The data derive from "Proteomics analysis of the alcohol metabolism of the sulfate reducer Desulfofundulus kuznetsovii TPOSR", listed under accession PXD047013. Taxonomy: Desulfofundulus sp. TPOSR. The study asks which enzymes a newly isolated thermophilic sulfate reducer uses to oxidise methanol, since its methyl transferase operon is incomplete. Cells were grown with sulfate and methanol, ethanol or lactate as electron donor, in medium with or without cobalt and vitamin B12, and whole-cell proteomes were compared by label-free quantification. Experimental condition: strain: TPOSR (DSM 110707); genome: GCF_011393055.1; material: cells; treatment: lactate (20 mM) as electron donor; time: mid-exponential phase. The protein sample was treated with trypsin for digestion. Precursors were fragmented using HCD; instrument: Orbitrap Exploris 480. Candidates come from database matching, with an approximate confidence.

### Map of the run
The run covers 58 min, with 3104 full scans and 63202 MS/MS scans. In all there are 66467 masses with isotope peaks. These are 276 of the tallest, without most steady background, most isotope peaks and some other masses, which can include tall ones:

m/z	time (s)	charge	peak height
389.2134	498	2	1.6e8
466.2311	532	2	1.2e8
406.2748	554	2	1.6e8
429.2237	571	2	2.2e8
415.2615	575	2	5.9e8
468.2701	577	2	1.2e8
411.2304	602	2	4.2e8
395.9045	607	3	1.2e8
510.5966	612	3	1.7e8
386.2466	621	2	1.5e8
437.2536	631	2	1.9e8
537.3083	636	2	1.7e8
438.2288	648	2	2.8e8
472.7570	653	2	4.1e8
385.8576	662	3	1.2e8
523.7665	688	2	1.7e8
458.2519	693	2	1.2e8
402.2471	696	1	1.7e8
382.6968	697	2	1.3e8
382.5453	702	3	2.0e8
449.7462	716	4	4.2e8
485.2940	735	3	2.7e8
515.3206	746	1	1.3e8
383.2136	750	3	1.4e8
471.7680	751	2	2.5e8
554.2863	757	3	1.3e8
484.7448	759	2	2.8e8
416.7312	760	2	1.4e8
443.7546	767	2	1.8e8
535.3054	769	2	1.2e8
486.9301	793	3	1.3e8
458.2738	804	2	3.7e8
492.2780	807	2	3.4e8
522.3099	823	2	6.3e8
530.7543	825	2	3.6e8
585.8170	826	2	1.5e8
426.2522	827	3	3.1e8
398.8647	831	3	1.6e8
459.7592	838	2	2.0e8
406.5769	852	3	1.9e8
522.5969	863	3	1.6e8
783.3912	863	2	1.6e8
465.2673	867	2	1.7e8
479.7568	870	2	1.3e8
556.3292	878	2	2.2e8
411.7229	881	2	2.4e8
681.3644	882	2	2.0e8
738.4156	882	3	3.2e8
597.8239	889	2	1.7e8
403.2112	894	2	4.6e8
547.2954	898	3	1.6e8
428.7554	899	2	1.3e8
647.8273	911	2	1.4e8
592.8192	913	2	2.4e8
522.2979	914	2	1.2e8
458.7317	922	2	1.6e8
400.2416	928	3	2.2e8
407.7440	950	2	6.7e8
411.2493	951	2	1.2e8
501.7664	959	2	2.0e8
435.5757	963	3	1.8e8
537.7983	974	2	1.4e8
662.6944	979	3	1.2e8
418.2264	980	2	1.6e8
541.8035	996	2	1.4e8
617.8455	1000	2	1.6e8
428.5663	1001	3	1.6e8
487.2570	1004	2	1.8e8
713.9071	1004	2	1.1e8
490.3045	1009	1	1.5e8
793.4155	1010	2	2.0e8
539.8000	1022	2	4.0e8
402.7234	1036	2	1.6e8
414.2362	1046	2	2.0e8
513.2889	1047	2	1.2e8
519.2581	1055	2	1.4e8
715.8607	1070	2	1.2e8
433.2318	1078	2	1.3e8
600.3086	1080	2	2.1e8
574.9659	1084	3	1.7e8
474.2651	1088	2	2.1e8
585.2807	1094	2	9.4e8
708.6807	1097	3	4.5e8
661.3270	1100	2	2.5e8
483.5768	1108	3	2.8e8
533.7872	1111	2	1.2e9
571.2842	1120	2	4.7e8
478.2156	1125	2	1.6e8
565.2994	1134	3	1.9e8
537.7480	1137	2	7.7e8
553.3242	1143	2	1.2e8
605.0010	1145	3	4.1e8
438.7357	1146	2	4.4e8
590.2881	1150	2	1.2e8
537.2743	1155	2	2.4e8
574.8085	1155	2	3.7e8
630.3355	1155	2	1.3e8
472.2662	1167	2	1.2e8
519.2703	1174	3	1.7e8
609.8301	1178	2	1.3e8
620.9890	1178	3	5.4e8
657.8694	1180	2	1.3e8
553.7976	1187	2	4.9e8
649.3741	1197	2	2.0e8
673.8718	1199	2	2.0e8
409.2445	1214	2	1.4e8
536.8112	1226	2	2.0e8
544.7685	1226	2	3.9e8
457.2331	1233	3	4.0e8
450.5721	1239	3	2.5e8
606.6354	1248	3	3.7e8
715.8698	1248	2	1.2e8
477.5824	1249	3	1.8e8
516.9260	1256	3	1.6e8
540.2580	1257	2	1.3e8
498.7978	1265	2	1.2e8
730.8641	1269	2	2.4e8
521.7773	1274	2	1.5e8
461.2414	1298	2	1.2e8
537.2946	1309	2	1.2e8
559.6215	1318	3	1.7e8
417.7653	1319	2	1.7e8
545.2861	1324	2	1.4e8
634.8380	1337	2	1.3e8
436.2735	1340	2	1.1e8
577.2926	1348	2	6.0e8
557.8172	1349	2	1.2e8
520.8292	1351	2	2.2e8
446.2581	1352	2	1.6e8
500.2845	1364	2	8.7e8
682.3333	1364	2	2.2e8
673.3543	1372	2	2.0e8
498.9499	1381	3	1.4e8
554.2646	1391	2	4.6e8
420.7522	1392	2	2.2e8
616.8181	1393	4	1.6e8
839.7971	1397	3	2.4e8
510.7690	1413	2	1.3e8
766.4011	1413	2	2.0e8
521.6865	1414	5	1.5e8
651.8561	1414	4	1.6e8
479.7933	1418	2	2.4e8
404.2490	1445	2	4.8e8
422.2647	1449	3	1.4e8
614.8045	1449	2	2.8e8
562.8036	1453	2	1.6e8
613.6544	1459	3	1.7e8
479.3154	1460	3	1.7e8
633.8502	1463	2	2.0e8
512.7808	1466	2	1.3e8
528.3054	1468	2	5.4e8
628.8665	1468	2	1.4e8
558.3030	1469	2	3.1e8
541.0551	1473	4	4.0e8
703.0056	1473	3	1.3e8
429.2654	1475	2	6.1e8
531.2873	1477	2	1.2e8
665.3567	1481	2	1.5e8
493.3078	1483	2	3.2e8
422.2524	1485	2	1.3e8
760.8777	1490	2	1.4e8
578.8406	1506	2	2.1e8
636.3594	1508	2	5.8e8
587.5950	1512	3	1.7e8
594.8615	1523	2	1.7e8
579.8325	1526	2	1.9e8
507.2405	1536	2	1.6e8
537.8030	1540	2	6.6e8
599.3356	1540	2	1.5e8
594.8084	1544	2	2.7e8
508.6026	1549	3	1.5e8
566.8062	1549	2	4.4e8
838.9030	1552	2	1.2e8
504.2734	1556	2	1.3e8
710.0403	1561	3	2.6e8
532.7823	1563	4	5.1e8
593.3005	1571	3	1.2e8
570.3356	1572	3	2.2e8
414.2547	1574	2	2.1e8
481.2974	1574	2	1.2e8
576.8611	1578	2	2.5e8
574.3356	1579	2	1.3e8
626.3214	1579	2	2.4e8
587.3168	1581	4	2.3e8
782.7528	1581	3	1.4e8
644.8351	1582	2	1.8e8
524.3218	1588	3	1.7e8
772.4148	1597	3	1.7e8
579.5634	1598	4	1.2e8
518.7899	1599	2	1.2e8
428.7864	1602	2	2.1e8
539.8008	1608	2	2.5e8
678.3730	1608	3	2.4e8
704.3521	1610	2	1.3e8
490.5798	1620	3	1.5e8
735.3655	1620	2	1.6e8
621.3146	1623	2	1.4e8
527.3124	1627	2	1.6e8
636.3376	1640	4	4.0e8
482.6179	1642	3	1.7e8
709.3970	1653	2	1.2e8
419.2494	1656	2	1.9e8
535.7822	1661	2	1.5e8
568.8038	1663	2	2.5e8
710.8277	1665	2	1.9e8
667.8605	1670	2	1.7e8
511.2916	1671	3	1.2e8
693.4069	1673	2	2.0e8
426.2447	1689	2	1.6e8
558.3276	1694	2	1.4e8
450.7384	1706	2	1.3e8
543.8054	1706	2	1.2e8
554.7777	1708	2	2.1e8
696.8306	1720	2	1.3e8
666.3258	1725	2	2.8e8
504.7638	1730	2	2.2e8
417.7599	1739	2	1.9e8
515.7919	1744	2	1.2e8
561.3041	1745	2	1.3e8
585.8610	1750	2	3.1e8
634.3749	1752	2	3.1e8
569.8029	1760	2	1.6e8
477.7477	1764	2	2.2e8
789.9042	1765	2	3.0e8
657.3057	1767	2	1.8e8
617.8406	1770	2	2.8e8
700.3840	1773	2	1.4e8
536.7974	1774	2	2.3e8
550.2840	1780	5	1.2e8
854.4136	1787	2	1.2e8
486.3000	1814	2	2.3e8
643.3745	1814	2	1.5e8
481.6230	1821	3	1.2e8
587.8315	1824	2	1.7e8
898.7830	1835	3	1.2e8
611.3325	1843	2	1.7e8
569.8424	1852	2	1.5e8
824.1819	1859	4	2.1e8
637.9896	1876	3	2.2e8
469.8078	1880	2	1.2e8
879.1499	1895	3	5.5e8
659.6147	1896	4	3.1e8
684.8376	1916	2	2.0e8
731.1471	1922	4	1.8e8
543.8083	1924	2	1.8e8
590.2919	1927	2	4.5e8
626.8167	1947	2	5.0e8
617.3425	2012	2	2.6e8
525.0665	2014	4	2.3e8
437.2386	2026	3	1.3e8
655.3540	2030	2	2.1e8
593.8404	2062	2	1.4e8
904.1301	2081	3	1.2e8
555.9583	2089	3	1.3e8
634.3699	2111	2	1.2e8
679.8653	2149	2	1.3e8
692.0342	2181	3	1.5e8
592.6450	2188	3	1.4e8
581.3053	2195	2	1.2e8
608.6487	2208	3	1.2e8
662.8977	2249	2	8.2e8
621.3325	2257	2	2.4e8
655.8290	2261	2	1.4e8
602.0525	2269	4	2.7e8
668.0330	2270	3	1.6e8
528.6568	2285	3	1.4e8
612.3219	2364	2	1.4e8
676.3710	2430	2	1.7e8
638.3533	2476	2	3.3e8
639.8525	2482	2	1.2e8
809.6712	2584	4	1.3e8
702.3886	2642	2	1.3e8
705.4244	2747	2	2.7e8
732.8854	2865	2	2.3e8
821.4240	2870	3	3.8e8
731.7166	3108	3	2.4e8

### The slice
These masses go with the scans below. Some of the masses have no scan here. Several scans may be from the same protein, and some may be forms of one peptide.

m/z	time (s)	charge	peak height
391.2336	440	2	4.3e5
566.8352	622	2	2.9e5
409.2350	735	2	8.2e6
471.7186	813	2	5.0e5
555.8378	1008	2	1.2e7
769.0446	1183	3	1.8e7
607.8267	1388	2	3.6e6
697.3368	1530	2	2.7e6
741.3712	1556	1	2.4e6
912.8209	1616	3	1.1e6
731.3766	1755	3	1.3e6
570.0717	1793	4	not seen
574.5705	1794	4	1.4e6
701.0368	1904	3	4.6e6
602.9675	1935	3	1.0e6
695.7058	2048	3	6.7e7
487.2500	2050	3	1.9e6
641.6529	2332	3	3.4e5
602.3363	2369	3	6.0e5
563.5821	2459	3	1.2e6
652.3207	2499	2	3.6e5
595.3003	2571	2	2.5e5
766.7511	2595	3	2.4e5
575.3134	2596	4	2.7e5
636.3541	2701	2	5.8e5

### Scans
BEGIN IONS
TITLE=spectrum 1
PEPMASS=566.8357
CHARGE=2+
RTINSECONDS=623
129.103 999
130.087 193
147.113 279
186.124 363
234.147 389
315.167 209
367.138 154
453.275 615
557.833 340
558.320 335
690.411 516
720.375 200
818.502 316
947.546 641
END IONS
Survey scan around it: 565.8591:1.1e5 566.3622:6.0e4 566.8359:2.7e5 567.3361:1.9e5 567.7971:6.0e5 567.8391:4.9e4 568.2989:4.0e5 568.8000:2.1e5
Top hit: GKEKIELTSK
Est. probability: 99%
Not ruled out: none found
Interpreted peaks: y1 +K (147.11); y2 +S (234.15); y6 (690.41); y7 +K (818.50); y8 +E (947.55); b2 +GK (186.12); b3 +E (315.17); y1-18 (129.10); y1-17 (130.09); p-18^2+ (557.83); p-17^2+ (558.32)

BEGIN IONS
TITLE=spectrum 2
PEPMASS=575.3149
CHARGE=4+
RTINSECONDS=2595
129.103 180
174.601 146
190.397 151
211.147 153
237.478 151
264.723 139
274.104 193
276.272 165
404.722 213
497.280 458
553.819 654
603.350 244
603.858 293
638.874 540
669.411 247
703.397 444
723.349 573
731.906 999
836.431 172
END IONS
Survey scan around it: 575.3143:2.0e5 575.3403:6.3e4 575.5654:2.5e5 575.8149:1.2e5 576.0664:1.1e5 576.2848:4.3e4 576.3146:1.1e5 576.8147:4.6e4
Top hit: IADHATNIGEAVIYLVTGERR
Est. probability: 90%
Not ruled out: none found
Interpreted peaks: y8^2+ (497.28); y9^2+ +I (553.82); y10^2+ +V (603.35); y11^2+ +A (638.87); y12^2+ +E (703.40); y13^2+ +G (731.91); b7 (723.35); b8 +I (836.43)

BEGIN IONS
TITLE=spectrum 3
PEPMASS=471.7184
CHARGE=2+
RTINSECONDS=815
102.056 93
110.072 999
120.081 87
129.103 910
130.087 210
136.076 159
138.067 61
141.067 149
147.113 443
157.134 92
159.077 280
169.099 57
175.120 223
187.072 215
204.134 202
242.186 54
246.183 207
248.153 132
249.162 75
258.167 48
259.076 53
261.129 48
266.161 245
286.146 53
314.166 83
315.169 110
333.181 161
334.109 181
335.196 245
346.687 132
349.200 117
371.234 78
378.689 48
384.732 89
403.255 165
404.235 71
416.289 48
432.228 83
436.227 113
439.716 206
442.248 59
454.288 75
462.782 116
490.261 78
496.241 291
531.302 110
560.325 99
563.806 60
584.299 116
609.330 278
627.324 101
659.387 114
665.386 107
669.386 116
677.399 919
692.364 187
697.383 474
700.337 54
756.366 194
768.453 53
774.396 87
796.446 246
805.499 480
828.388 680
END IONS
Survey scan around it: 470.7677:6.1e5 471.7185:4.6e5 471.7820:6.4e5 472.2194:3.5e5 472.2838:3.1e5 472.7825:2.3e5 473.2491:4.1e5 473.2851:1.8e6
Top hit: GEM[Oxidation]LYEGK
Est. probability: 99%
Not ruled out: none found
Interpreted peaks: y1 +K (147.11); y2 +G (204.13); y3 +E (333.18); y4 +Y (496.24); y5 +L (609.33); y6 +M[Oxidation] (756.37); y6^2+ (378.69); b2 +GE (187.07); b3 +M[Oxidation] (334.11); y1-18 (129.10); y1-17 (130.09); y3-18 (315.17); y6-64 (692.36); y6-64^2+ (346.69); a2 (159.08); imm E (102.06); imm Y (136.08)
Looks chimeric with: HKGGFGLVK, 2+, precursor 471.78. Ions: y2 (246.18); b2 (266.16); y4 (416.29); b6 (584.30); y7 (677.40); b7 (697.38); y8 (805.50)

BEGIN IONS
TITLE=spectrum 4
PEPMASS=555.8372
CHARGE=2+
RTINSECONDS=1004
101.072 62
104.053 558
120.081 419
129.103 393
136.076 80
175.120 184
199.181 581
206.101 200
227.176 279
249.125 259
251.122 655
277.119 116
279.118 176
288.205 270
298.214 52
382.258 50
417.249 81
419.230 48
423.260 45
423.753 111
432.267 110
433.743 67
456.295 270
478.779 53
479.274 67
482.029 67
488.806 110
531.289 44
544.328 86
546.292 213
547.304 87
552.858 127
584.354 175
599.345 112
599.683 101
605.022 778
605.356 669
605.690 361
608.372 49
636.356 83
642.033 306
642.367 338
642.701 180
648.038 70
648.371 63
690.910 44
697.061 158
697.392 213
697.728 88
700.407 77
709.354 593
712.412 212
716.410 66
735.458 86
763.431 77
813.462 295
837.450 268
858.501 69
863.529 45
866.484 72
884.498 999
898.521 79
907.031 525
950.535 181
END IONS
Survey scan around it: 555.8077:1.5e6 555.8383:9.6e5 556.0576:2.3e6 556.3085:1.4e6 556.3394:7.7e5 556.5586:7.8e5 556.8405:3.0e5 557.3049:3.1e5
Top hit: LIATQQPIAR
Est. probability: 99%
Not ruled out: none found
Interpreted peaks: y1 +R (175.12); y4 +PIA (456.30); y5 +Q (584.35); y6 +Q (712.41); y7 +T (813.46); y8 +A (884.50); b2 +LI (227.18); b3 +A (298.21); y8-18 (866.48); y8-18^2+ (433.74); a2 (199.18); imm Q (101.07)

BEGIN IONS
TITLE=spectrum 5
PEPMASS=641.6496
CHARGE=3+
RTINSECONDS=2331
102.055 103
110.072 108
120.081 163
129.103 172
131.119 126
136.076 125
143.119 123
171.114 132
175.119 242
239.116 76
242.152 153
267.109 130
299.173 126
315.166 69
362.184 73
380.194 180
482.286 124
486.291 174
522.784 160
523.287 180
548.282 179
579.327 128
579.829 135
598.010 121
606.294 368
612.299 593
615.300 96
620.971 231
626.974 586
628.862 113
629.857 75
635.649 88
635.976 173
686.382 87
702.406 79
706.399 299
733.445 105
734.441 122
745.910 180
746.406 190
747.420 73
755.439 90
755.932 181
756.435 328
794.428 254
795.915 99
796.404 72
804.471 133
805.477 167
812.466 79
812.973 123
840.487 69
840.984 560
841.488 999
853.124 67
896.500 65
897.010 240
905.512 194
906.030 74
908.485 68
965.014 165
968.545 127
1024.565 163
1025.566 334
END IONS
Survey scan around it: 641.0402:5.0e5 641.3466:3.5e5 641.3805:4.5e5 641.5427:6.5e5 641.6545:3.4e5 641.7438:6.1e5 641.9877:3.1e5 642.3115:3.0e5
Top hit: none found

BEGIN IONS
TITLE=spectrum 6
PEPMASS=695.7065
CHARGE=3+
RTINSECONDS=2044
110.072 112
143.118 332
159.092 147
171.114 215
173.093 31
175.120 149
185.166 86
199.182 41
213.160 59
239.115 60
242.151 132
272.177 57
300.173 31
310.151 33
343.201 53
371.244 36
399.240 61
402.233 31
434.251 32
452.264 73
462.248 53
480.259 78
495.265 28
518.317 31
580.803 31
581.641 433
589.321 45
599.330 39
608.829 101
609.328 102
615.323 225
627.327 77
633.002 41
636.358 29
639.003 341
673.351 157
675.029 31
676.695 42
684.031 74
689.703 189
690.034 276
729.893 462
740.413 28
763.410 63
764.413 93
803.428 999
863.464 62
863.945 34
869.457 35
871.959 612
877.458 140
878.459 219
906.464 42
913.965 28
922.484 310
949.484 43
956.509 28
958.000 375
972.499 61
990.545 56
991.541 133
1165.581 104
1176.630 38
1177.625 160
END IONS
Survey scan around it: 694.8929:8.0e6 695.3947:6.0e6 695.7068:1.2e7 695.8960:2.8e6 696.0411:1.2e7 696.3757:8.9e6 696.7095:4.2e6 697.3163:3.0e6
Top hit: none found

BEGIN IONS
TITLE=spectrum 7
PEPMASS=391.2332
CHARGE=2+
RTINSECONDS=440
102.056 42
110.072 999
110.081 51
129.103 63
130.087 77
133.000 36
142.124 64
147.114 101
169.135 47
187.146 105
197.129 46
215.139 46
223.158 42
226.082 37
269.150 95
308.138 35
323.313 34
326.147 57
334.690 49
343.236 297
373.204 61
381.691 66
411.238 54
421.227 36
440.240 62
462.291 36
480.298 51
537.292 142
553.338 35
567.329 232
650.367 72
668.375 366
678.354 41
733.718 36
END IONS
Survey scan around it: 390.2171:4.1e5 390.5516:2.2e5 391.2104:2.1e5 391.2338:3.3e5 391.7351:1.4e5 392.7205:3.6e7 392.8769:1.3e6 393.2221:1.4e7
Top hit: LTSHPVK
Est. probability: 95%
Not ruled out: none found
Interpreted peaks: y1 +K (147.11); y3 +PV (343.24); y4 +H (480.30); y5 +S (567.33); y6 +T (668.38); y6^2+ (334.69); b2 +LT (215.14); y1-18 (129.10); y1-17 (130.09); y6-18 (650.37); b2-18 (197.13); b4-18 (421.23); a2 (187.15); TSH-18 internal (308.14); TSH internal (326.15); imm H (110.07)

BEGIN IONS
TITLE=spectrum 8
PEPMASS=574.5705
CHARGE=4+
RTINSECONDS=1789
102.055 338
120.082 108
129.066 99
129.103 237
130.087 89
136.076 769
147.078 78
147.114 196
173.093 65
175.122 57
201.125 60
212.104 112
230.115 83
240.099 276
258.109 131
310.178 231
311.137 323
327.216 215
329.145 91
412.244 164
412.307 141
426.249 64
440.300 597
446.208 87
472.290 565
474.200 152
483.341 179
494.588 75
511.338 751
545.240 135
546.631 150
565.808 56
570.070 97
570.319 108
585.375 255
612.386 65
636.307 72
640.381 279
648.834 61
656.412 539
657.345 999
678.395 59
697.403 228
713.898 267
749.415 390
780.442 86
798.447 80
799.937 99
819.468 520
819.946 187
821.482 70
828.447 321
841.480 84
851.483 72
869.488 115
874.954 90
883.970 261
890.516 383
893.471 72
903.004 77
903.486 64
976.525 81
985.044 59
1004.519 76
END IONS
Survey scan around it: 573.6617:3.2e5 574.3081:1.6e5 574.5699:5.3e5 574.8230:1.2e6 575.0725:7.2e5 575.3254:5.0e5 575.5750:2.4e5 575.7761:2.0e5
Top hit: RLGLAEGTALPRPVVEYYYK
Est. probability: 99%
Not ruled out: none found
Interpreted peaks: y1 +K (147.11); y2 +Y (310.18); y4 +YY (636.31); y11^2+ (713.90); y12^2+ +A (749.42); y13^2+ +T (799.94); y14^2+ +G (828.45); b3 +RLG (327.22); b4 +L (440.30); b5 +A (511.34); b6 +E (640.38); b7 +G (697.40); b8 +T (798.45); b9 +A (869.49); y1-18 (129.10); y1-17 (130.09); y2-17^2+ (147.08); y10-17^2+ (648.83); y15-18^2+ (883.97); y17-17^2+ (976.53); b8-18 (780.44); b9-18 (851.48); b16-18^2+ (821.48); b17-18^2+ (903.00); a4 (412.31); a5 (483.34); a6 (612.39); p-18^4+ (570.07); p-17^4+ (570.32); TA internal (173.09); GTA-18 internal (212.10); GTA internal (230.12); AEG-18 internal (240.10); AEG internal (258.11); PRPVVE internal (678.40); imm E (102.06); imm Y (136.08)

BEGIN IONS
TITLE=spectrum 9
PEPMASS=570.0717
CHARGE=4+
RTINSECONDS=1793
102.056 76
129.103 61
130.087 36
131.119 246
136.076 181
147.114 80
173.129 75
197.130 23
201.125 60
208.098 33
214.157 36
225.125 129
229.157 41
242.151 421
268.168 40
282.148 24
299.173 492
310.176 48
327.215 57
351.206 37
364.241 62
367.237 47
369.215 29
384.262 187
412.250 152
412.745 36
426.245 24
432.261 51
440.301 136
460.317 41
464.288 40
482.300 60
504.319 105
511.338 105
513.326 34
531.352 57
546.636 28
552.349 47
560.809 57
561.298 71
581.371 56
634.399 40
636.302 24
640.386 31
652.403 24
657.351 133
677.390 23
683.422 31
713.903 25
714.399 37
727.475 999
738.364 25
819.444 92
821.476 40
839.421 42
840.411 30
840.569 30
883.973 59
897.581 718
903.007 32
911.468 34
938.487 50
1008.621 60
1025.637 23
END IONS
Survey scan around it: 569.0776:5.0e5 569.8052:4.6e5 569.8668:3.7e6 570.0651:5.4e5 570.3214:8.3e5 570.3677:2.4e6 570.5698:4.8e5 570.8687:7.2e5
Against scan 8, this peptide measures about 18.00 Da lighter. Shared peaks include that scan's b3, b4, b5, b6, y1, y2, y4 and y11^2+. Moved by the same mass, divided by the ion's charge: scan 8's y14^2+ to 819.44.
Top hit: RLGLAEGT[Dehydrated]ALPRPVVEYYYK
Est. probability: 85%
Not ruled out: none found
Interpreted peaks: y1 +K (147.11); y2 +Y (310.18); y4 +YY (636.30); y10^2+ (657.35); y11^2+ +L (713.90); y14^2+ +GT[Dehydrated]A (819.44); y14^3+ (546.64); y15^2+ +E (883.97); b3 +RLG (327.22); b4 +L (440.30); b5 +A (511.34); b6 +E (640.39); b9^2+ +GT[Dehydrated]A (426.25); b16^2+ (821.48); b17^2+ +Y (903.01); y1-18 (129.10); y1-17 (130.09); imm E (102.06); imm Y (136.08); y11^2+ iso1 (714.40)

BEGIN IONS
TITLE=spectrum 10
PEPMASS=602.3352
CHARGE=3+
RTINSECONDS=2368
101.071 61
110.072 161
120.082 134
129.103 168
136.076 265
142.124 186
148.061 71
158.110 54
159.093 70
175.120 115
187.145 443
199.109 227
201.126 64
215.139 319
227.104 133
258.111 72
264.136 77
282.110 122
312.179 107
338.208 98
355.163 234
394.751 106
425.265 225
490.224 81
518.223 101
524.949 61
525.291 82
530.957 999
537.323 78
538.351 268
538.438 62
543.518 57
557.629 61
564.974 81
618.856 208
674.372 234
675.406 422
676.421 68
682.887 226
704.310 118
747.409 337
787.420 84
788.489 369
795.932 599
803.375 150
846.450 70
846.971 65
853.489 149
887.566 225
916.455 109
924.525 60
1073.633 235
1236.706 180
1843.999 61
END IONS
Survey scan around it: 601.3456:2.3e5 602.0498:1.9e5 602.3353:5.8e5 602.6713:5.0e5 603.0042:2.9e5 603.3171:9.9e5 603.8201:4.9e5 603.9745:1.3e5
Top hit: ITPEQYWVLHILHR
Est. probability: 99%
Not ruled out: none found
Interpreted peaks: y1 +R (175.12); y2 +H (312.18); y3 +L (425.27); y4 +I (538.35); y5 +H (675.41); y5^2+ (338.21); y6 +L (788.49); y6^2+ (394.75); y7 +V (887.57); y8 +W (1073.63); y8^2+ (537.32); y9 +Y (1236.71); y9^2+ (618.86); y10^2+ +Q (682.89); y12^2+ +PE (795.93); y12^3+ (530.96); y13^2+ +T (846.45); b2 +IT (215.14); b12^2+ (747.41); y10-17^2+ (674.37); y12-17^2+ (787.42); a2 (187.15); TP internal (199.11); PE internal (227.10); EQ internal (258.11); PEQ internal (355.16); PEQY internal (518.22); PEQYW internal (704.31); PEQYWV internal (803.38); imm Q (101.07); imm H (110.07); imm Y (136.08); imm W (159.09)

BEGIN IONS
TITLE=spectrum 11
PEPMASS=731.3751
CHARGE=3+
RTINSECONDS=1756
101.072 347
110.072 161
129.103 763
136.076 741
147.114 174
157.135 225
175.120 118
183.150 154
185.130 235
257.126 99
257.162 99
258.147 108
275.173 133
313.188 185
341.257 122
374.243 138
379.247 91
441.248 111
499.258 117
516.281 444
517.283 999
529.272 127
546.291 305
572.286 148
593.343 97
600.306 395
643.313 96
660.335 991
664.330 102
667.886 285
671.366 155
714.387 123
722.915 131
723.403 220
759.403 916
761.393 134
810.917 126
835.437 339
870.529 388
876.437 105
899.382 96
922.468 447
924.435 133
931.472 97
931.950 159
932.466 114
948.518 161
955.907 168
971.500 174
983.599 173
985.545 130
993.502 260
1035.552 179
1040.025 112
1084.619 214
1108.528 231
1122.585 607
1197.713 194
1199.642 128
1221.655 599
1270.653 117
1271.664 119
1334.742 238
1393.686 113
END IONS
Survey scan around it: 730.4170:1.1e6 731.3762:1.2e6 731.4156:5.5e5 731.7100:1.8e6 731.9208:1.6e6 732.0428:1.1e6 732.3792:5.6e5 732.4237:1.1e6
Top hit: LAQQMVKDGLDAYVNGDVQK
Est. probability: 99%
Not ruled out: none found
Interpreted peaks: y1 +K (147.11); y2 +Q (275.17); y3 +V (374.24); y5 +GD (546.29); y6 +N (660.34); y7 +V (759.40); y8 +Y (922.47); y9 +A (993.50); y10 +D (1108.53); y13 +DGL (1393.69); y14^2+ +K (761.39); y15^2+ +V (810.92); y16^2+ +M (876.44); y19^2+ +AQQ (1040.03); b2 +LA (185.13); b3 +Q (313.19); b4 +Q (441.25); b5 +M (572.29); b6 +V (671.37); b9 +KDG (971.50); b11^2+ +LD (600.31); b12 +A (1270.65); y1-18 (129.10); y2-18 (257.16); y2-17 (258.15); y5-17 (529.27); y6-17 (643.31); y17-18^2+ (931.47); y17-17^2+ (931.95); a2 (157.14); QQ internal (257.13); imm Q (101.07); imm Y (136.08); b12 iso1 (1271.66)
Looks chimeric with: KLVSSLGVEEFVR, 2+, precursor 731.93. Ions: y1 (175.12); b3 (341.26); y7 (835.44); y8 (948.52); y9 (1035.55); y10 (1122.59); y11 (1221.66); y12 (1334.74)

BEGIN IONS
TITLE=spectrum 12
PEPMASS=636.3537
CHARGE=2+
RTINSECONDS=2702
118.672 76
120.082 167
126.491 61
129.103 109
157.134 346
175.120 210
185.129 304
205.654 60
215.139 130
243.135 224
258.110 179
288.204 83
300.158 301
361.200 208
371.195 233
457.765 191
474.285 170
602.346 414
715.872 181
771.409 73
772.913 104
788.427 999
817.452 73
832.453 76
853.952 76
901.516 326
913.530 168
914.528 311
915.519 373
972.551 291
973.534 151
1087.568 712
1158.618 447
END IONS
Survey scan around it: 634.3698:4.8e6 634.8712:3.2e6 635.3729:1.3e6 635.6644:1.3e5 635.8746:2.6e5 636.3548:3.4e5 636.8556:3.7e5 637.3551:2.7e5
Top hit: IADALWQIWR
Est. probability: 99%
Not ruled out: none found
Interpreted peaks: y1 +R (175.12); y2 +W (361.20); y3 +I (474.29); y4 +Q (602.35); y5 +W (788.43); y6 +L (901.52); y7 +A (972.55); y8 +D (1087.57); y9 +A (1158.62); b2 +IA (185.13); b3 +D (300.16); b4 +A (371.20); y5-17 (771.41); a2 (157.13); ADA internal (258.11)

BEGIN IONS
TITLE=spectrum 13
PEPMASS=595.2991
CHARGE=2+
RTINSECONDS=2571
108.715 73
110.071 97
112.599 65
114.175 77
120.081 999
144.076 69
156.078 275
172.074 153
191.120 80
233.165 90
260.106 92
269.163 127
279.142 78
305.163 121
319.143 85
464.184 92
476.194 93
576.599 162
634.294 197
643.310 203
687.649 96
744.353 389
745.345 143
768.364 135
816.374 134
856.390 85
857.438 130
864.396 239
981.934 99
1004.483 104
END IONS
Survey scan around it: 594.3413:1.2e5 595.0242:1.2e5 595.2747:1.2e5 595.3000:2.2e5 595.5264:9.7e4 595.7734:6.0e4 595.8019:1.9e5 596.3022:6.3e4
Top hit: GGAFLTGWMLH
Est. probability: 99%
Not ruled out: none found
Interpreted peaks: y1 +H (156.08); y2 +L (269.16); y5 +GWM (643.31); y6 +T (744.35); y7 +L (857.44); imm H (110.07); imm F (120.08)

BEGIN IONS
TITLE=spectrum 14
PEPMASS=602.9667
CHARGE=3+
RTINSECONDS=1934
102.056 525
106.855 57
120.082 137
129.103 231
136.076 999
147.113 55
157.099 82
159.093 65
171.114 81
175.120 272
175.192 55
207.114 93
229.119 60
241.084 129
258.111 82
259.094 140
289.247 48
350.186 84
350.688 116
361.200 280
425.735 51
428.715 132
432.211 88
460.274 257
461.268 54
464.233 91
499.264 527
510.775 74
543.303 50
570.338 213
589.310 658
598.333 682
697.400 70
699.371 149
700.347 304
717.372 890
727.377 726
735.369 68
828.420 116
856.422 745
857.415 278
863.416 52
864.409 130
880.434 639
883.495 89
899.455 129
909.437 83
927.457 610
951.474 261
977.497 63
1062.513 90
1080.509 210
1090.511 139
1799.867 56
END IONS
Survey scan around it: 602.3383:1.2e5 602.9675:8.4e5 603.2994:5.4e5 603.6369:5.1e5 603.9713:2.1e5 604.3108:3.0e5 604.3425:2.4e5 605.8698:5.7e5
Top hit: RDLGGVEEAYQEVWR
Est. probability: 99%
Not ruled out: none found
Interpreted peaks: y1 +R (175.12); y2 +W (361.20); y3 +V (460.27); y4 +E (589.31); y5 +Q (717.37); y6 +Y (880.43); y7 +A (951.47); y8 +E (1080.51); b5 (499.26); b6 +V (598.33); b7 +E (727.38); b8 +E (856.42); b8^2+ (428.72); b9 +A (927.46); b9^2+ (464.23); b10 +Y (1090.51); y5-17 (700.35); y5-18^2+ (350.19); y6-17 (863.42); y6-17^2+ (432.21); y8-18 (1062.51); b9-18 (909.44); a6 (570.34); a8 (828.42); GV-28 internal (129.10); GV internal (157.10); LG internal (171.11); DL internal (229.12); EE-18 internal (241.08); QE internal (258.11); EE internal (259.09); imm E (102.06); imm Y (136.08); imm W (159.09)

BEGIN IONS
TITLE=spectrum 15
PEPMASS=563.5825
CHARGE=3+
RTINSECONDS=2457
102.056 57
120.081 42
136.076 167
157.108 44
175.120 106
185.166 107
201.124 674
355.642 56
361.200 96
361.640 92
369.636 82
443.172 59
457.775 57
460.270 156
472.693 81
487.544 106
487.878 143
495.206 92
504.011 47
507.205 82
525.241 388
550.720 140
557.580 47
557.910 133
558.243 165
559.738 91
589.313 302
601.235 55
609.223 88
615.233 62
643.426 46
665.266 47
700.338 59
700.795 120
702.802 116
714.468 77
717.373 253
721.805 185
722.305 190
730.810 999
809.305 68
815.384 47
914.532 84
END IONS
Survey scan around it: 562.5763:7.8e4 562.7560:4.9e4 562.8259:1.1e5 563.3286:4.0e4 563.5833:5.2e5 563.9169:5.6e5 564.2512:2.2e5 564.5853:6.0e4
Against scan 14, the neutral mass is about 118.15 Da lighter. Shared peaks include scan 14's y1, y2, y3, y4 and y5. Moved by the same mass: scan 14's b9 to 809.31 (b8 here).
Top hit: DLGGVEEAYQEVWR with a calcium ion in place of two protons (+37.947 Da) (unlocalised)
Est. probability: 90%
Not ruled out: none found
Interpreted peaks: y1 +R (175.12); y2 +W (361.20); y3 +V (460.27); y4 +E (589.31); y5 +Q (717.37); y8^2+ +E[Cation:Ca]AY (559.74); y12^2+ (730.81); y12^3+ (487.54); y13^3+ +L (525.24); b8 (809.31); y1-18 (157.11); y12-18^2+ (721.81); y12-17^2+ (722.31); a2 (201.12); p-18^3+ (557.58); p-17^3+ (557.91); imm E (102.06); imm Y (136.08); y12^3+ iso1 (487.88); p-17^3+ iso1 (558.24)

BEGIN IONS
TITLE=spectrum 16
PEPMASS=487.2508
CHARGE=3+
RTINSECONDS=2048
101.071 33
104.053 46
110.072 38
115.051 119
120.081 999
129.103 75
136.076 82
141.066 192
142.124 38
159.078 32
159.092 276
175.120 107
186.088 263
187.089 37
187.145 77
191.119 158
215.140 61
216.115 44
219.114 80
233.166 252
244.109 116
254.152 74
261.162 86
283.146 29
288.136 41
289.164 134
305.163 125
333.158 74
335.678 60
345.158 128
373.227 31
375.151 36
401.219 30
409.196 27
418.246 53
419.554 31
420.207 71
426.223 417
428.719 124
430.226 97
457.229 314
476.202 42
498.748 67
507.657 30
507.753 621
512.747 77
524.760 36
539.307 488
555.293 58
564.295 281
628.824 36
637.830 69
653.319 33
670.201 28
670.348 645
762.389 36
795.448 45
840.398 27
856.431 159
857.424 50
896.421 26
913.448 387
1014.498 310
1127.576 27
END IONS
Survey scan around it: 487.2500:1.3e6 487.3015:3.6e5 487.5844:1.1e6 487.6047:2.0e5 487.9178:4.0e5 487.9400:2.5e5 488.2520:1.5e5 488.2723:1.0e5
Against scan 13, this peptide measures about 270.15 Da heavier. Shifted by that mass: that scan's y1 to 426.22 (y3 here), y2 to 539.31 (y4 here), y5 to 913.45 (y7 here), y6 to 1014.50 (y8 here), y7 to 1127.58 (y9 here).
Top hit: GGAFLTGWMLHNR
Est. probability: 99%
Not ruled out: none found
Interpreted peaks: y1 +R (175.12); y2 +N (289.16); y3 +H (426.22); y4 +L (539.31); y5 +M (670.35); y5^2+ (335.68); y6 +W (856.43); y6^2+ (428.72); y7 +G (913.45); y7^2+ (457.23); y8 +T (1014.50); y8^2+ (507.75); y9 +L (1127.58); y9^2+ (564.30); y10^2+ +F (637.83); b2 +GG (115.05); b3 +A (186.09); b4 +F (333.16); y3-17 (409.20); y5-17 (653.32); y6-17^2+ (420.21); y7-17 (896.42); y8-18^2+ (498.75); y9-18^2+ (555.29); y10-18^2+ (628.82); a4 (305.16); TG-18 internal (141.07); TG internal (159.08); LT-28 internal (187.15); AF-28 internal (191.12); LT internal (215.14); GW-28 internal (216.12); AF internal (219.11); FL-28 internal (233.17); GW internal (244.11); FL internal (261.16); TGW internal (345.16); GWM internal (375.15); TGWM internal (476.20); imm M (104.05); imm H (110.07); imm F (120.08); imm W (159.09); b3 iso1 (187.09)

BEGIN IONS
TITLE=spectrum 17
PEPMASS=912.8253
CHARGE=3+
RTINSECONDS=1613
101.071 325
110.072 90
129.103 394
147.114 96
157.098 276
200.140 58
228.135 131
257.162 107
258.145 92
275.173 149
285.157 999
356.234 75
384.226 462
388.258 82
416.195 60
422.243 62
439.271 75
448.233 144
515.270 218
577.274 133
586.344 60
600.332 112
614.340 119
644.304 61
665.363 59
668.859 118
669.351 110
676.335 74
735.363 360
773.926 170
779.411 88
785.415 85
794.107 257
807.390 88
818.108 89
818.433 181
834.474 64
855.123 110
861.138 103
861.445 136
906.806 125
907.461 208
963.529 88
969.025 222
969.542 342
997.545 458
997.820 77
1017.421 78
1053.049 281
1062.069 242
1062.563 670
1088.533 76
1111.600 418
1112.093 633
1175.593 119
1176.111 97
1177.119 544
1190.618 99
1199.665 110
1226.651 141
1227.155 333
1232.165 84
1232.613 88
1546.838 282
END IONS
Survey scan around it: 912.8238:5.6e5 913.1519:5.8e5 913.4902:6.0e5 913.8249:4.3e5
Top hit: GVQVMVEGPGHVPIHHVETTMLLQK
Est. probability: 90%
Not ruled out: none found
Interpreted peaks: y1 +K (147.11); y2 +Q (275.17); y3 +L (388.26); y7 (834.47); y8 +E (963.53); y10 +HV (1199.67); y10^2+ (600.33); y11^2+ +H (668.86); y13 +PI (1546.84); y13^2+ (773.93); y17^2+ (969.03); y18^2+ +G (997.55); y19^2+ +E (1062.07); y20^2+ +V (1111.60); y21^2+ +M (1177.12); y22^2+ +V (1226.65); y22^3+ (818.11); b2 +GV (157.10); b3 +Q (285.16); b4 +V (384.23); b5 +M (515.27); b6 +V (614.34); b12 (1190.62); b20^2+ (1053.05); y2-17 (258.15); a2 (129.10); a3 (257.16); a4 (356.23); a6 (586.34); p-18^3+ (906.81); VQ-28 internal (200.14); VQ internal (228.14); imm Q (101.07); imm H (110.07); y20^2+ iso1 (1112.09); y22^2+ iso1 (1227.16)

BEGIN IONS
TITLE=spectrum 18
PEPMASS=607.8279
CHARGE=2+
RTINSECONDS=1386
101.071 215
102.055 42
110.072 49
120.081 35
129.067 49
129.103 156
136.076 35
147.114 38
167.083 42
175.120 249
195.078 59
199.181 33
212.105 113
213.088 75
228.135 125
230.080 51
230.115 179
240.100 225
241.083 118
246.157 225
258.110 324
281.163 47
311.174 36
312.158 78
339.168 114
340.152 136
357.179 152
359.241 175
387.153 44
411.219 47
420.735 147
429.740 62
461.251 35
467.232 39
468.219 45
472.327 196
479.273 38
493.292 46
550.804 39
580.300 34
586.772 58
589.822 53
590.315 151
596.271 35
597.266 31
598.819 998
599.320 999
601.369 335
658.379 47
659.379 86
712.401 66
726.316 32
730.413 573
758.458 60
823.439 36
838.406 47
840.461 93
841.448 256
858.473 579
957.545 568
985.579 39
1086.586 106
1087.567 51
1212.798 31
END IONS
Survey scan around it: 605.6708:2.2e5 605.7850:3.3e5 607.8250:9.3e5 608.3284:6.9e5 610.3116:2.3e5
Top hit: QEVQEELLAR
Est. probability: 99%
Not ruled out: none found
Interpreted peaks: y1 +R (175.12); y2 +A (246.16); y3 +L (359.24); y4 +L (472.33); y5 +E (601.37); y6 +E (730.41); y7 +Q (858.47); y7^2+ (429.74); y8 +V (957.55); y8^2+ (479.27); y9 +E (1086.59); b2 +QE (258.11); b3 +V (357.18); y6-18 (712.40); y7-18 (840.46); y7-17 (841.45); y7-18^2+ (420.74); b2-18 (240.10); b2-17 (241.08); b3-18 (339.17); b3-17 (340.15); b4-18 (467.23); b5-18 (596.27); b7-18 (838.41); a1 (101.07); a2 (230.12); p-18^2+ (598.82); VQ internal (228.14); QEE internal (387.15); imm E (102.06); p-18^2+ iso1 (599.32)

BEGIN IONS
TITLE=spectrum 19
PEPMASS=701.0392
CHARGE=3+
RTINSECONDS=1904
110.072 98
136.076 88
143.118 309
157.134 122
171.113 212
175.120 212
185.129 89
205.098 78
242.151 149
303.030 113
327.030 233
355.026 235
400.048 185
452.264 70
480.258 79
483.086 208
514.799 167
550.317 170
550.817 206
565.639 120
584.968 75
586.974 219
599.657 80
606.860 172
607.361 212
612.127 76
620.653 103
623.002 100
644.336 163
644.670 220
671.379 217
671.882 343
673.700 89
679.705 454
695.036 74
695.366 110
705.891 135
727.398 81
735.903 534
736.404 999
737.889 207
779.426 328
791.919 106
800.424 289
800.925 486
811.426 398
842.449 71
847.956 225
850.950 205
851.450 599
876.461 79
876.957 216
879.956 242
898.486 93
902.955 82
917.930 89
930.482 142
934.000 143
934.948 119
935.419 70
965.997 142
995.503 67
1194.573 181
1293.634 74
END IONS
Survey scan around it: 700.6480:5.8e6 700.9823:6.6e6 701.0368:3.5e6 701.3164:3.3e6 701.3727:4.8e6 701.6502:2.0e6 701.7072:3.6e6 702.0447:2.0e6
Top hit: unidentified

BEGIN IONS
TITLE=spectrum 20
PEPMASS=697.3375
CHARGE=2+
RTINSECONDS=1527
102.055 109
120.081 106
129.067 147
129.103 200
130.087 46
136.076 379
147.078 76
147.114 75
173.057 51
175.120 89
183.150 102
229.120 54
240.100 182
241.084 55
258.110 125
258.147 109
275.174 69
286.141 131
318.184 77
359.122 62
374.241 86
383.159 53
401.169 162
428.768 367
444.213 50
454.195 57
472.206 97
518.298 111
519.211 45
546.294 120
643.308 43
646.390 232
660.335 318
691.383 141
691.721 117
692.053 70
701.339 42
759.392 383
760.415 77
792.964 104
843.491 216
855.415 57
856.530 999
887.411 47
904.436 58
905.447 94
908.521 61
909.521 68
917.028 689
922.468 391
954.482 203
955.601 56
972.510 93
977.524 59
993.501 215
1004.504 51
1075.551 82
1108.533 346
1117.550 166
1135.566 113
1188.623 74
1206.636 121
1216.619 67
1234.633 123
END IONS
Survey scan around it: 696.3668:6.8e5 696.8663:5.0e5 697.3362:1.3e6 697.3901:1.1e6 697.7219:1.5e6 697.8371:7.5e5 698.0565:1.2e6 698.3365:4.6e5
Against scan 11, the neutral mass is about 798.44 Da lighter. Recurring here: that scan's y1, y2, y3, y5, y6, y8, y9 and y10. Moved by the same mass: that scan's b9 to 173.06 (b2 here), b12 to 472.21 (b5 here).
Top hit: DGLDAYVNGDVQK
Est. probability: 99%
Not ruled out: none found
Interpreted peaks: y1 +K (147.11); y2 +Q (275.17); y3 +V (374.24); y5 +GD (546.29); y6 +N (660.34); y8 +YV (922.47); y9 +A (993.50); y10 +D (1108.53); b2 +DG (173.06); b3 +L (286.14); b4 +D (401.17); b5 +A (472.21); y1-18 (129.10); y1-17 (130.09); y6-17 (643.31); y8-17 (905.45); b4-18 (383.16); b5-18 (454.20); a3 (258.15); a5 (444.21); imm Y (136.08)

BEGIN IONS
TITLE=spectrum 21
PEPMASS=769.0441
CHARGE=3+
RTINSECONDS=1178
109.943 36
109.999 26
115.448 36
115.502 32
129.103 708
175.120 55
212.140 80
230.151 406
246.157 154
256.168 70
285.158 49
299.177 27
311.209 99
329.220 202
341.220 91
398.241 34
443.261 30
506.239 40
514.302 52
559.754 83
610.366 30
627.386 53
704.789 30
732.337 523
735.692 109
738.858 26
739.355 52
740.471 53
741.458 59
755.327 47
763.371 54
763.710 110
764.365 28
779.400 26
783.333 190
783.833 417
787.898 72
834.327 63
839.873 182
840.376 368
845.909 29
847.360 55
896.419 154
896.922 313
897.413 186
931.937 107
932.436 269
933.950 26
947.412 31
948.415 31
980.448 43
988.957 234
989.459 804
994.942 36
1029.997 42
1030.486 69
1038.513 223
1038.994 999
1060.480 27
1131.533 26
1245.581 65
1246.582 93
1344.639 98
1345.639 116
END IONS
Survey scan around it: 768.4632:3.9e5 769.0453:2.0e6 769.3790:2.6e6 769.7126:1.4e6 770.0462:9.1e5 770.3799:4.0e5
Top hit: TKVNALIGTSSDRDDPEMEAR
Est. probability: 99%
Not ruled out: none found
Interpreted peaks: y1 +R (175.12); y2 +A (246.16); y4 +ME (506.24); y6 +PE (732.34); y7 +D (847.36); y9^2+ +RD (559.75); y14^2+ (783.33); y15^2+ +I (839.87); y16^2+ +L (896.42); y17^2+ +A (931.94); y18^2+ +N (988.96); b2 +TK (230.15); b3 +V (329.22); b4 +N (443.26); b5 +A (514.30); b6 +L (627.39); b7 +I (740.47); b19^2+ (1030.49); y18-17^2+ (980.45); b2-18 (212.14); b3-18 (311.21); b6-17 (610.37); p-17^3+ (763.37); VNA internal (285.16); VNAL internal (398.24); p-17^3+ iso1 (763.71); y16^2+ iso1 (896.92)

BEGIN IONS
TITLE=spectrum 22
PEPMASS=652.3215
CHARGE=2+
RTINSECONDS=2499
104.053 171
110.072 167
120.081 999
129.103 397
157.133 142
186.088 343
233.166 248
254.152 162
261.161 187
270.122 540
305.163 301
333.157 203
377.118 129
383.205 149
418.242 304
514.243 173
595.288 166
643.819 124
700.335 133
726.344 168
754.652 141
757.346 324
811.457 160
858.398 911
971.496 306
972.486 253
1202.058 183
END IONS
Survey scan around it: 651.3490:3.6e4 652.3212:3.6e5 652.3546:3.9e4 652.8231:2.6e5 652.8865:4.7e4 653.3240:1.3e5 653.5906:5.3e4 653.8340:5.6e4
Against scan 13, this peptide measures about 114.04 Da heavier. Shifted by that mass: that scan's y1 to 270.12 (y2 here), y2 to 383.21 (y3 here), y5 to 757.35 (y6 here), y6 to 858.40 (y7 here), y7 to 971.50 (y8 here).
Top hit: GGAFLTGWMLHN
Est. probability: 99%
Not ruled out: none found
Interpreted peaks: y2 +HN (270.12); y3 +L (383.21); y4 +M (514.24); y5 +W (700.34); y6 +G (757.35); y7 +T (858.40); y8 +L (971.50); y10^2+ +AF (595.29); b3 +GGA (186.09); b4 +F (333.16); a4 (305.16); p-17^2+ (643.82); FL-28 internal (233.17); FL internal (261.16); imm M (104.05); imm H (110.07); imm F (120.08)

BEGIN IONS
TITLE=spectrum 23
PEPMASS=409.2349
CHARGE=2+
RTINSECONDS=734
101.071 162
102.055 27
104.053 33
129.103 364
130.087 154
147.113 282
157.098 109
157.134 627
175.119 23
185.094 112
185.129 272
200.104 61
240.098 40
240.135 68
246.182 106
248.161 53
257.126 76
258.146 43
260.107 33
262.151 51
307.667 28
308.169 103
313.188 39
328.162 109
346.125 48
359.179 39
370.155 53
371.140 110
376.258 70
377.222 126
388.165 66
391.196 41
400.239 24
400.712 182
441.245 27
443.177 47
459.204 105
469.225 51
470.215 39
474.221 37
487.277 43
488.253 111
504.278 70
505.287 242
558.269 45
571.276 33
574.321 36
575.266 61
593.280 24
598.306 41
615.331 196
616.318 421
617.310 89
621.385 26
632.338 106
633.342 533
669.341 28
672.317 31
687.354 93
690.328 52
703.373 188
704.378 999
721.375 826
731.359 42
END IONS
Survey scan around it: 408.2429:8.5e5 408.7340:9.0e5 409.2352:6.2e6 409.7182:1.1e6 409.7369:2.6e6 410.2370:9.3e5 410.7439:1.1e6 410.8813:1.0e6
Against scan 11, this peptide measures about 1374.65 Da lighter. The peaks in common include scan 11's b2, b3, b4 and y1.
Top hit: LAQQMVK
Est. probability: 99%
Not ruled out: none found
Interpreted peaks: y1 +K (147.11); y2 +V (246.18); y3 +M (377.22); y4 +Q (505.29); y5 +Q (633.34); y6 +A (704.38); b2 +LA (185.13); b3 +Q (313.19); b4 +Q (441.25); y1-18 (129.10); y1-17 (130.09); y4-17 (488.25); y5-17 (616.32); y6-17 (687.35); a2 (157.13); AQ internal (200.10); QQ internal (257.13); QM internal (260.11); AQQ internal (328.16); QQM internal (388.17); AQQM internal (459.20); imm Q (101.07); imm M (104.05)

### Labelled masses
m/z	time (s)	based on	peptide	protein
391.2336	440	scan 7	LTSHPVK	MarR family transcriptional regulator (A0A6N7IQP4)
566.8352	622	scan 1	GKEKIELTSK	Stage 0 sporulation protein A homolog (A0A1M6C007)
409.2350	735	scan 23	LAQQMVK	Phosphate-specific transport system accessory protein PhoU (A0A1M6CFH1)
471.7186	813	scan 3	GEM[Oxidation]LYEGK	purC
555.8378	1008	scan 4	LIATQQPIAR	Phosphate-specific transport system accessory protein PhoU (A0A1M6CFH1)
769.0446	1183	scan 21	TKVNALIGTSSDRDDPEMEAR	Phosphomethylpyrimidine synthase (A0A1M6M783)
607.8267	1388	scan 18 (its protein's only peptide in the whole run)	QEVQEELLAR	DNA-binding transcriptional regulator, FrmR family (A0A1M6C5K6) (rests on one peptide)
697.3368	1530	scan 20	DGLDAYVNGDVQK	Phosphate-specific transport system accessory protein PhoU (A0A1M6CFH1)
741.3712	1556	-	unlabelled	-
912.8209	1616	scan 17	GVQVMVEGPGHVPIHHVETTMLLQK	Phosphomethylpyrimidine synthase (A0A1M6M783)
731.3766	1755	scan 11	LAQQMVKDGLDAYVNGDVQK	Phosphate-specific transport system accessory protein PhoU (A0A1M6CFH1)
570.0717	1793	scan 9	RLGLAEGT[Dehydrated]ALPRPVVEYYYK	purC
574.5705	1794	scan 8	RLGLAEGTALPRPVVEYYYK	purC
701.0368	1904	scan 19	unlabelled	-
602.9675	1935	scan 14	RDLGGVEEAYQEVWR	purC
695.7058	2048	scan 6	unlabelled	-
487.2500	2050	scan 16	GGAFLTGWMLHNR	Phosphomethylpyrimidine synthase (A0A1M6M783)
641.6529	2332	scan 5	unlabelled	-
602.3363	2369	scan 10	ITPEQYWVLHILHR	MarR family transcriptional regulator (A0A6N7IQP4)
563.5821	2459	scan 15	DLGGVEEAYQEVWR with a calcium ion in place of two protons (+37.947 Da) (unlocalised)	purC
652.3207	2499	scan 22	GGAFLTGWMLHN	Phosphomethylpyrimidine synthase (A0A1M6M783)
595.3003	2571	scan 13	GGAFLTGWMLH	Phosphomethylpyrimidine synthase (A0A1M6M783)
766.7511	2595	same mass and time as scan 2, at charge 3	IADHATNIGEAVIYLVTGERR	Phosphate-specific transport system accessory protein PhoU (A0A1M6CFH1)
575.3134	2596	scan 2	IADHATNIGEAVIYLVTGERR	Phosphate-specific transport system accessory protein PhoU (A0A1M6CFH1)
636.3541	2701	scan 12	IADALWQIWR	MarR family transcriptional regulator (A0A6N7IQP4)

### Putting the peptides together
- Scans 2, 4, 11, 20 and 23: 5 peptides of Phosphate-specific transport system accessory protein PhoU (SAMN02745219_00663, A0A1M6CFH1, Desulfofundulus thermosubterraneus). These scans cover residues 68-77, 128-147 and 196-216 of its 219 residues.
- Scans 3, 8, 9, 14 and 15: 4 peptides of Phosphoribosylaminoimidazole-succinocarboxamide synthase (purC, A0A1M6IVI9, Desulfofundulus thermosubterraneus). These scans cover residues 4-11, 104-123 and 216-230 of its 234 residues.
- Scans 7, 10 and 12: 3 peptides of MarR family transcriptional regulator (GFC01_06465, A0A6N7IQP4, Desulfofundulus thermobenzoicus). These scans cover residues 23-32, 36-42 and 46-59 of its 154 residues.
- Scans 13, 16, 17, 21 and 22: 5 peptides of Phosphomethylpyrimidine synthase (SAMN02745219_03345, A0A1M6M783, Desulfofundulus thermosubterraneus). These scans cover residues 61-81, 187-199 and 259-283 of its 424 residues.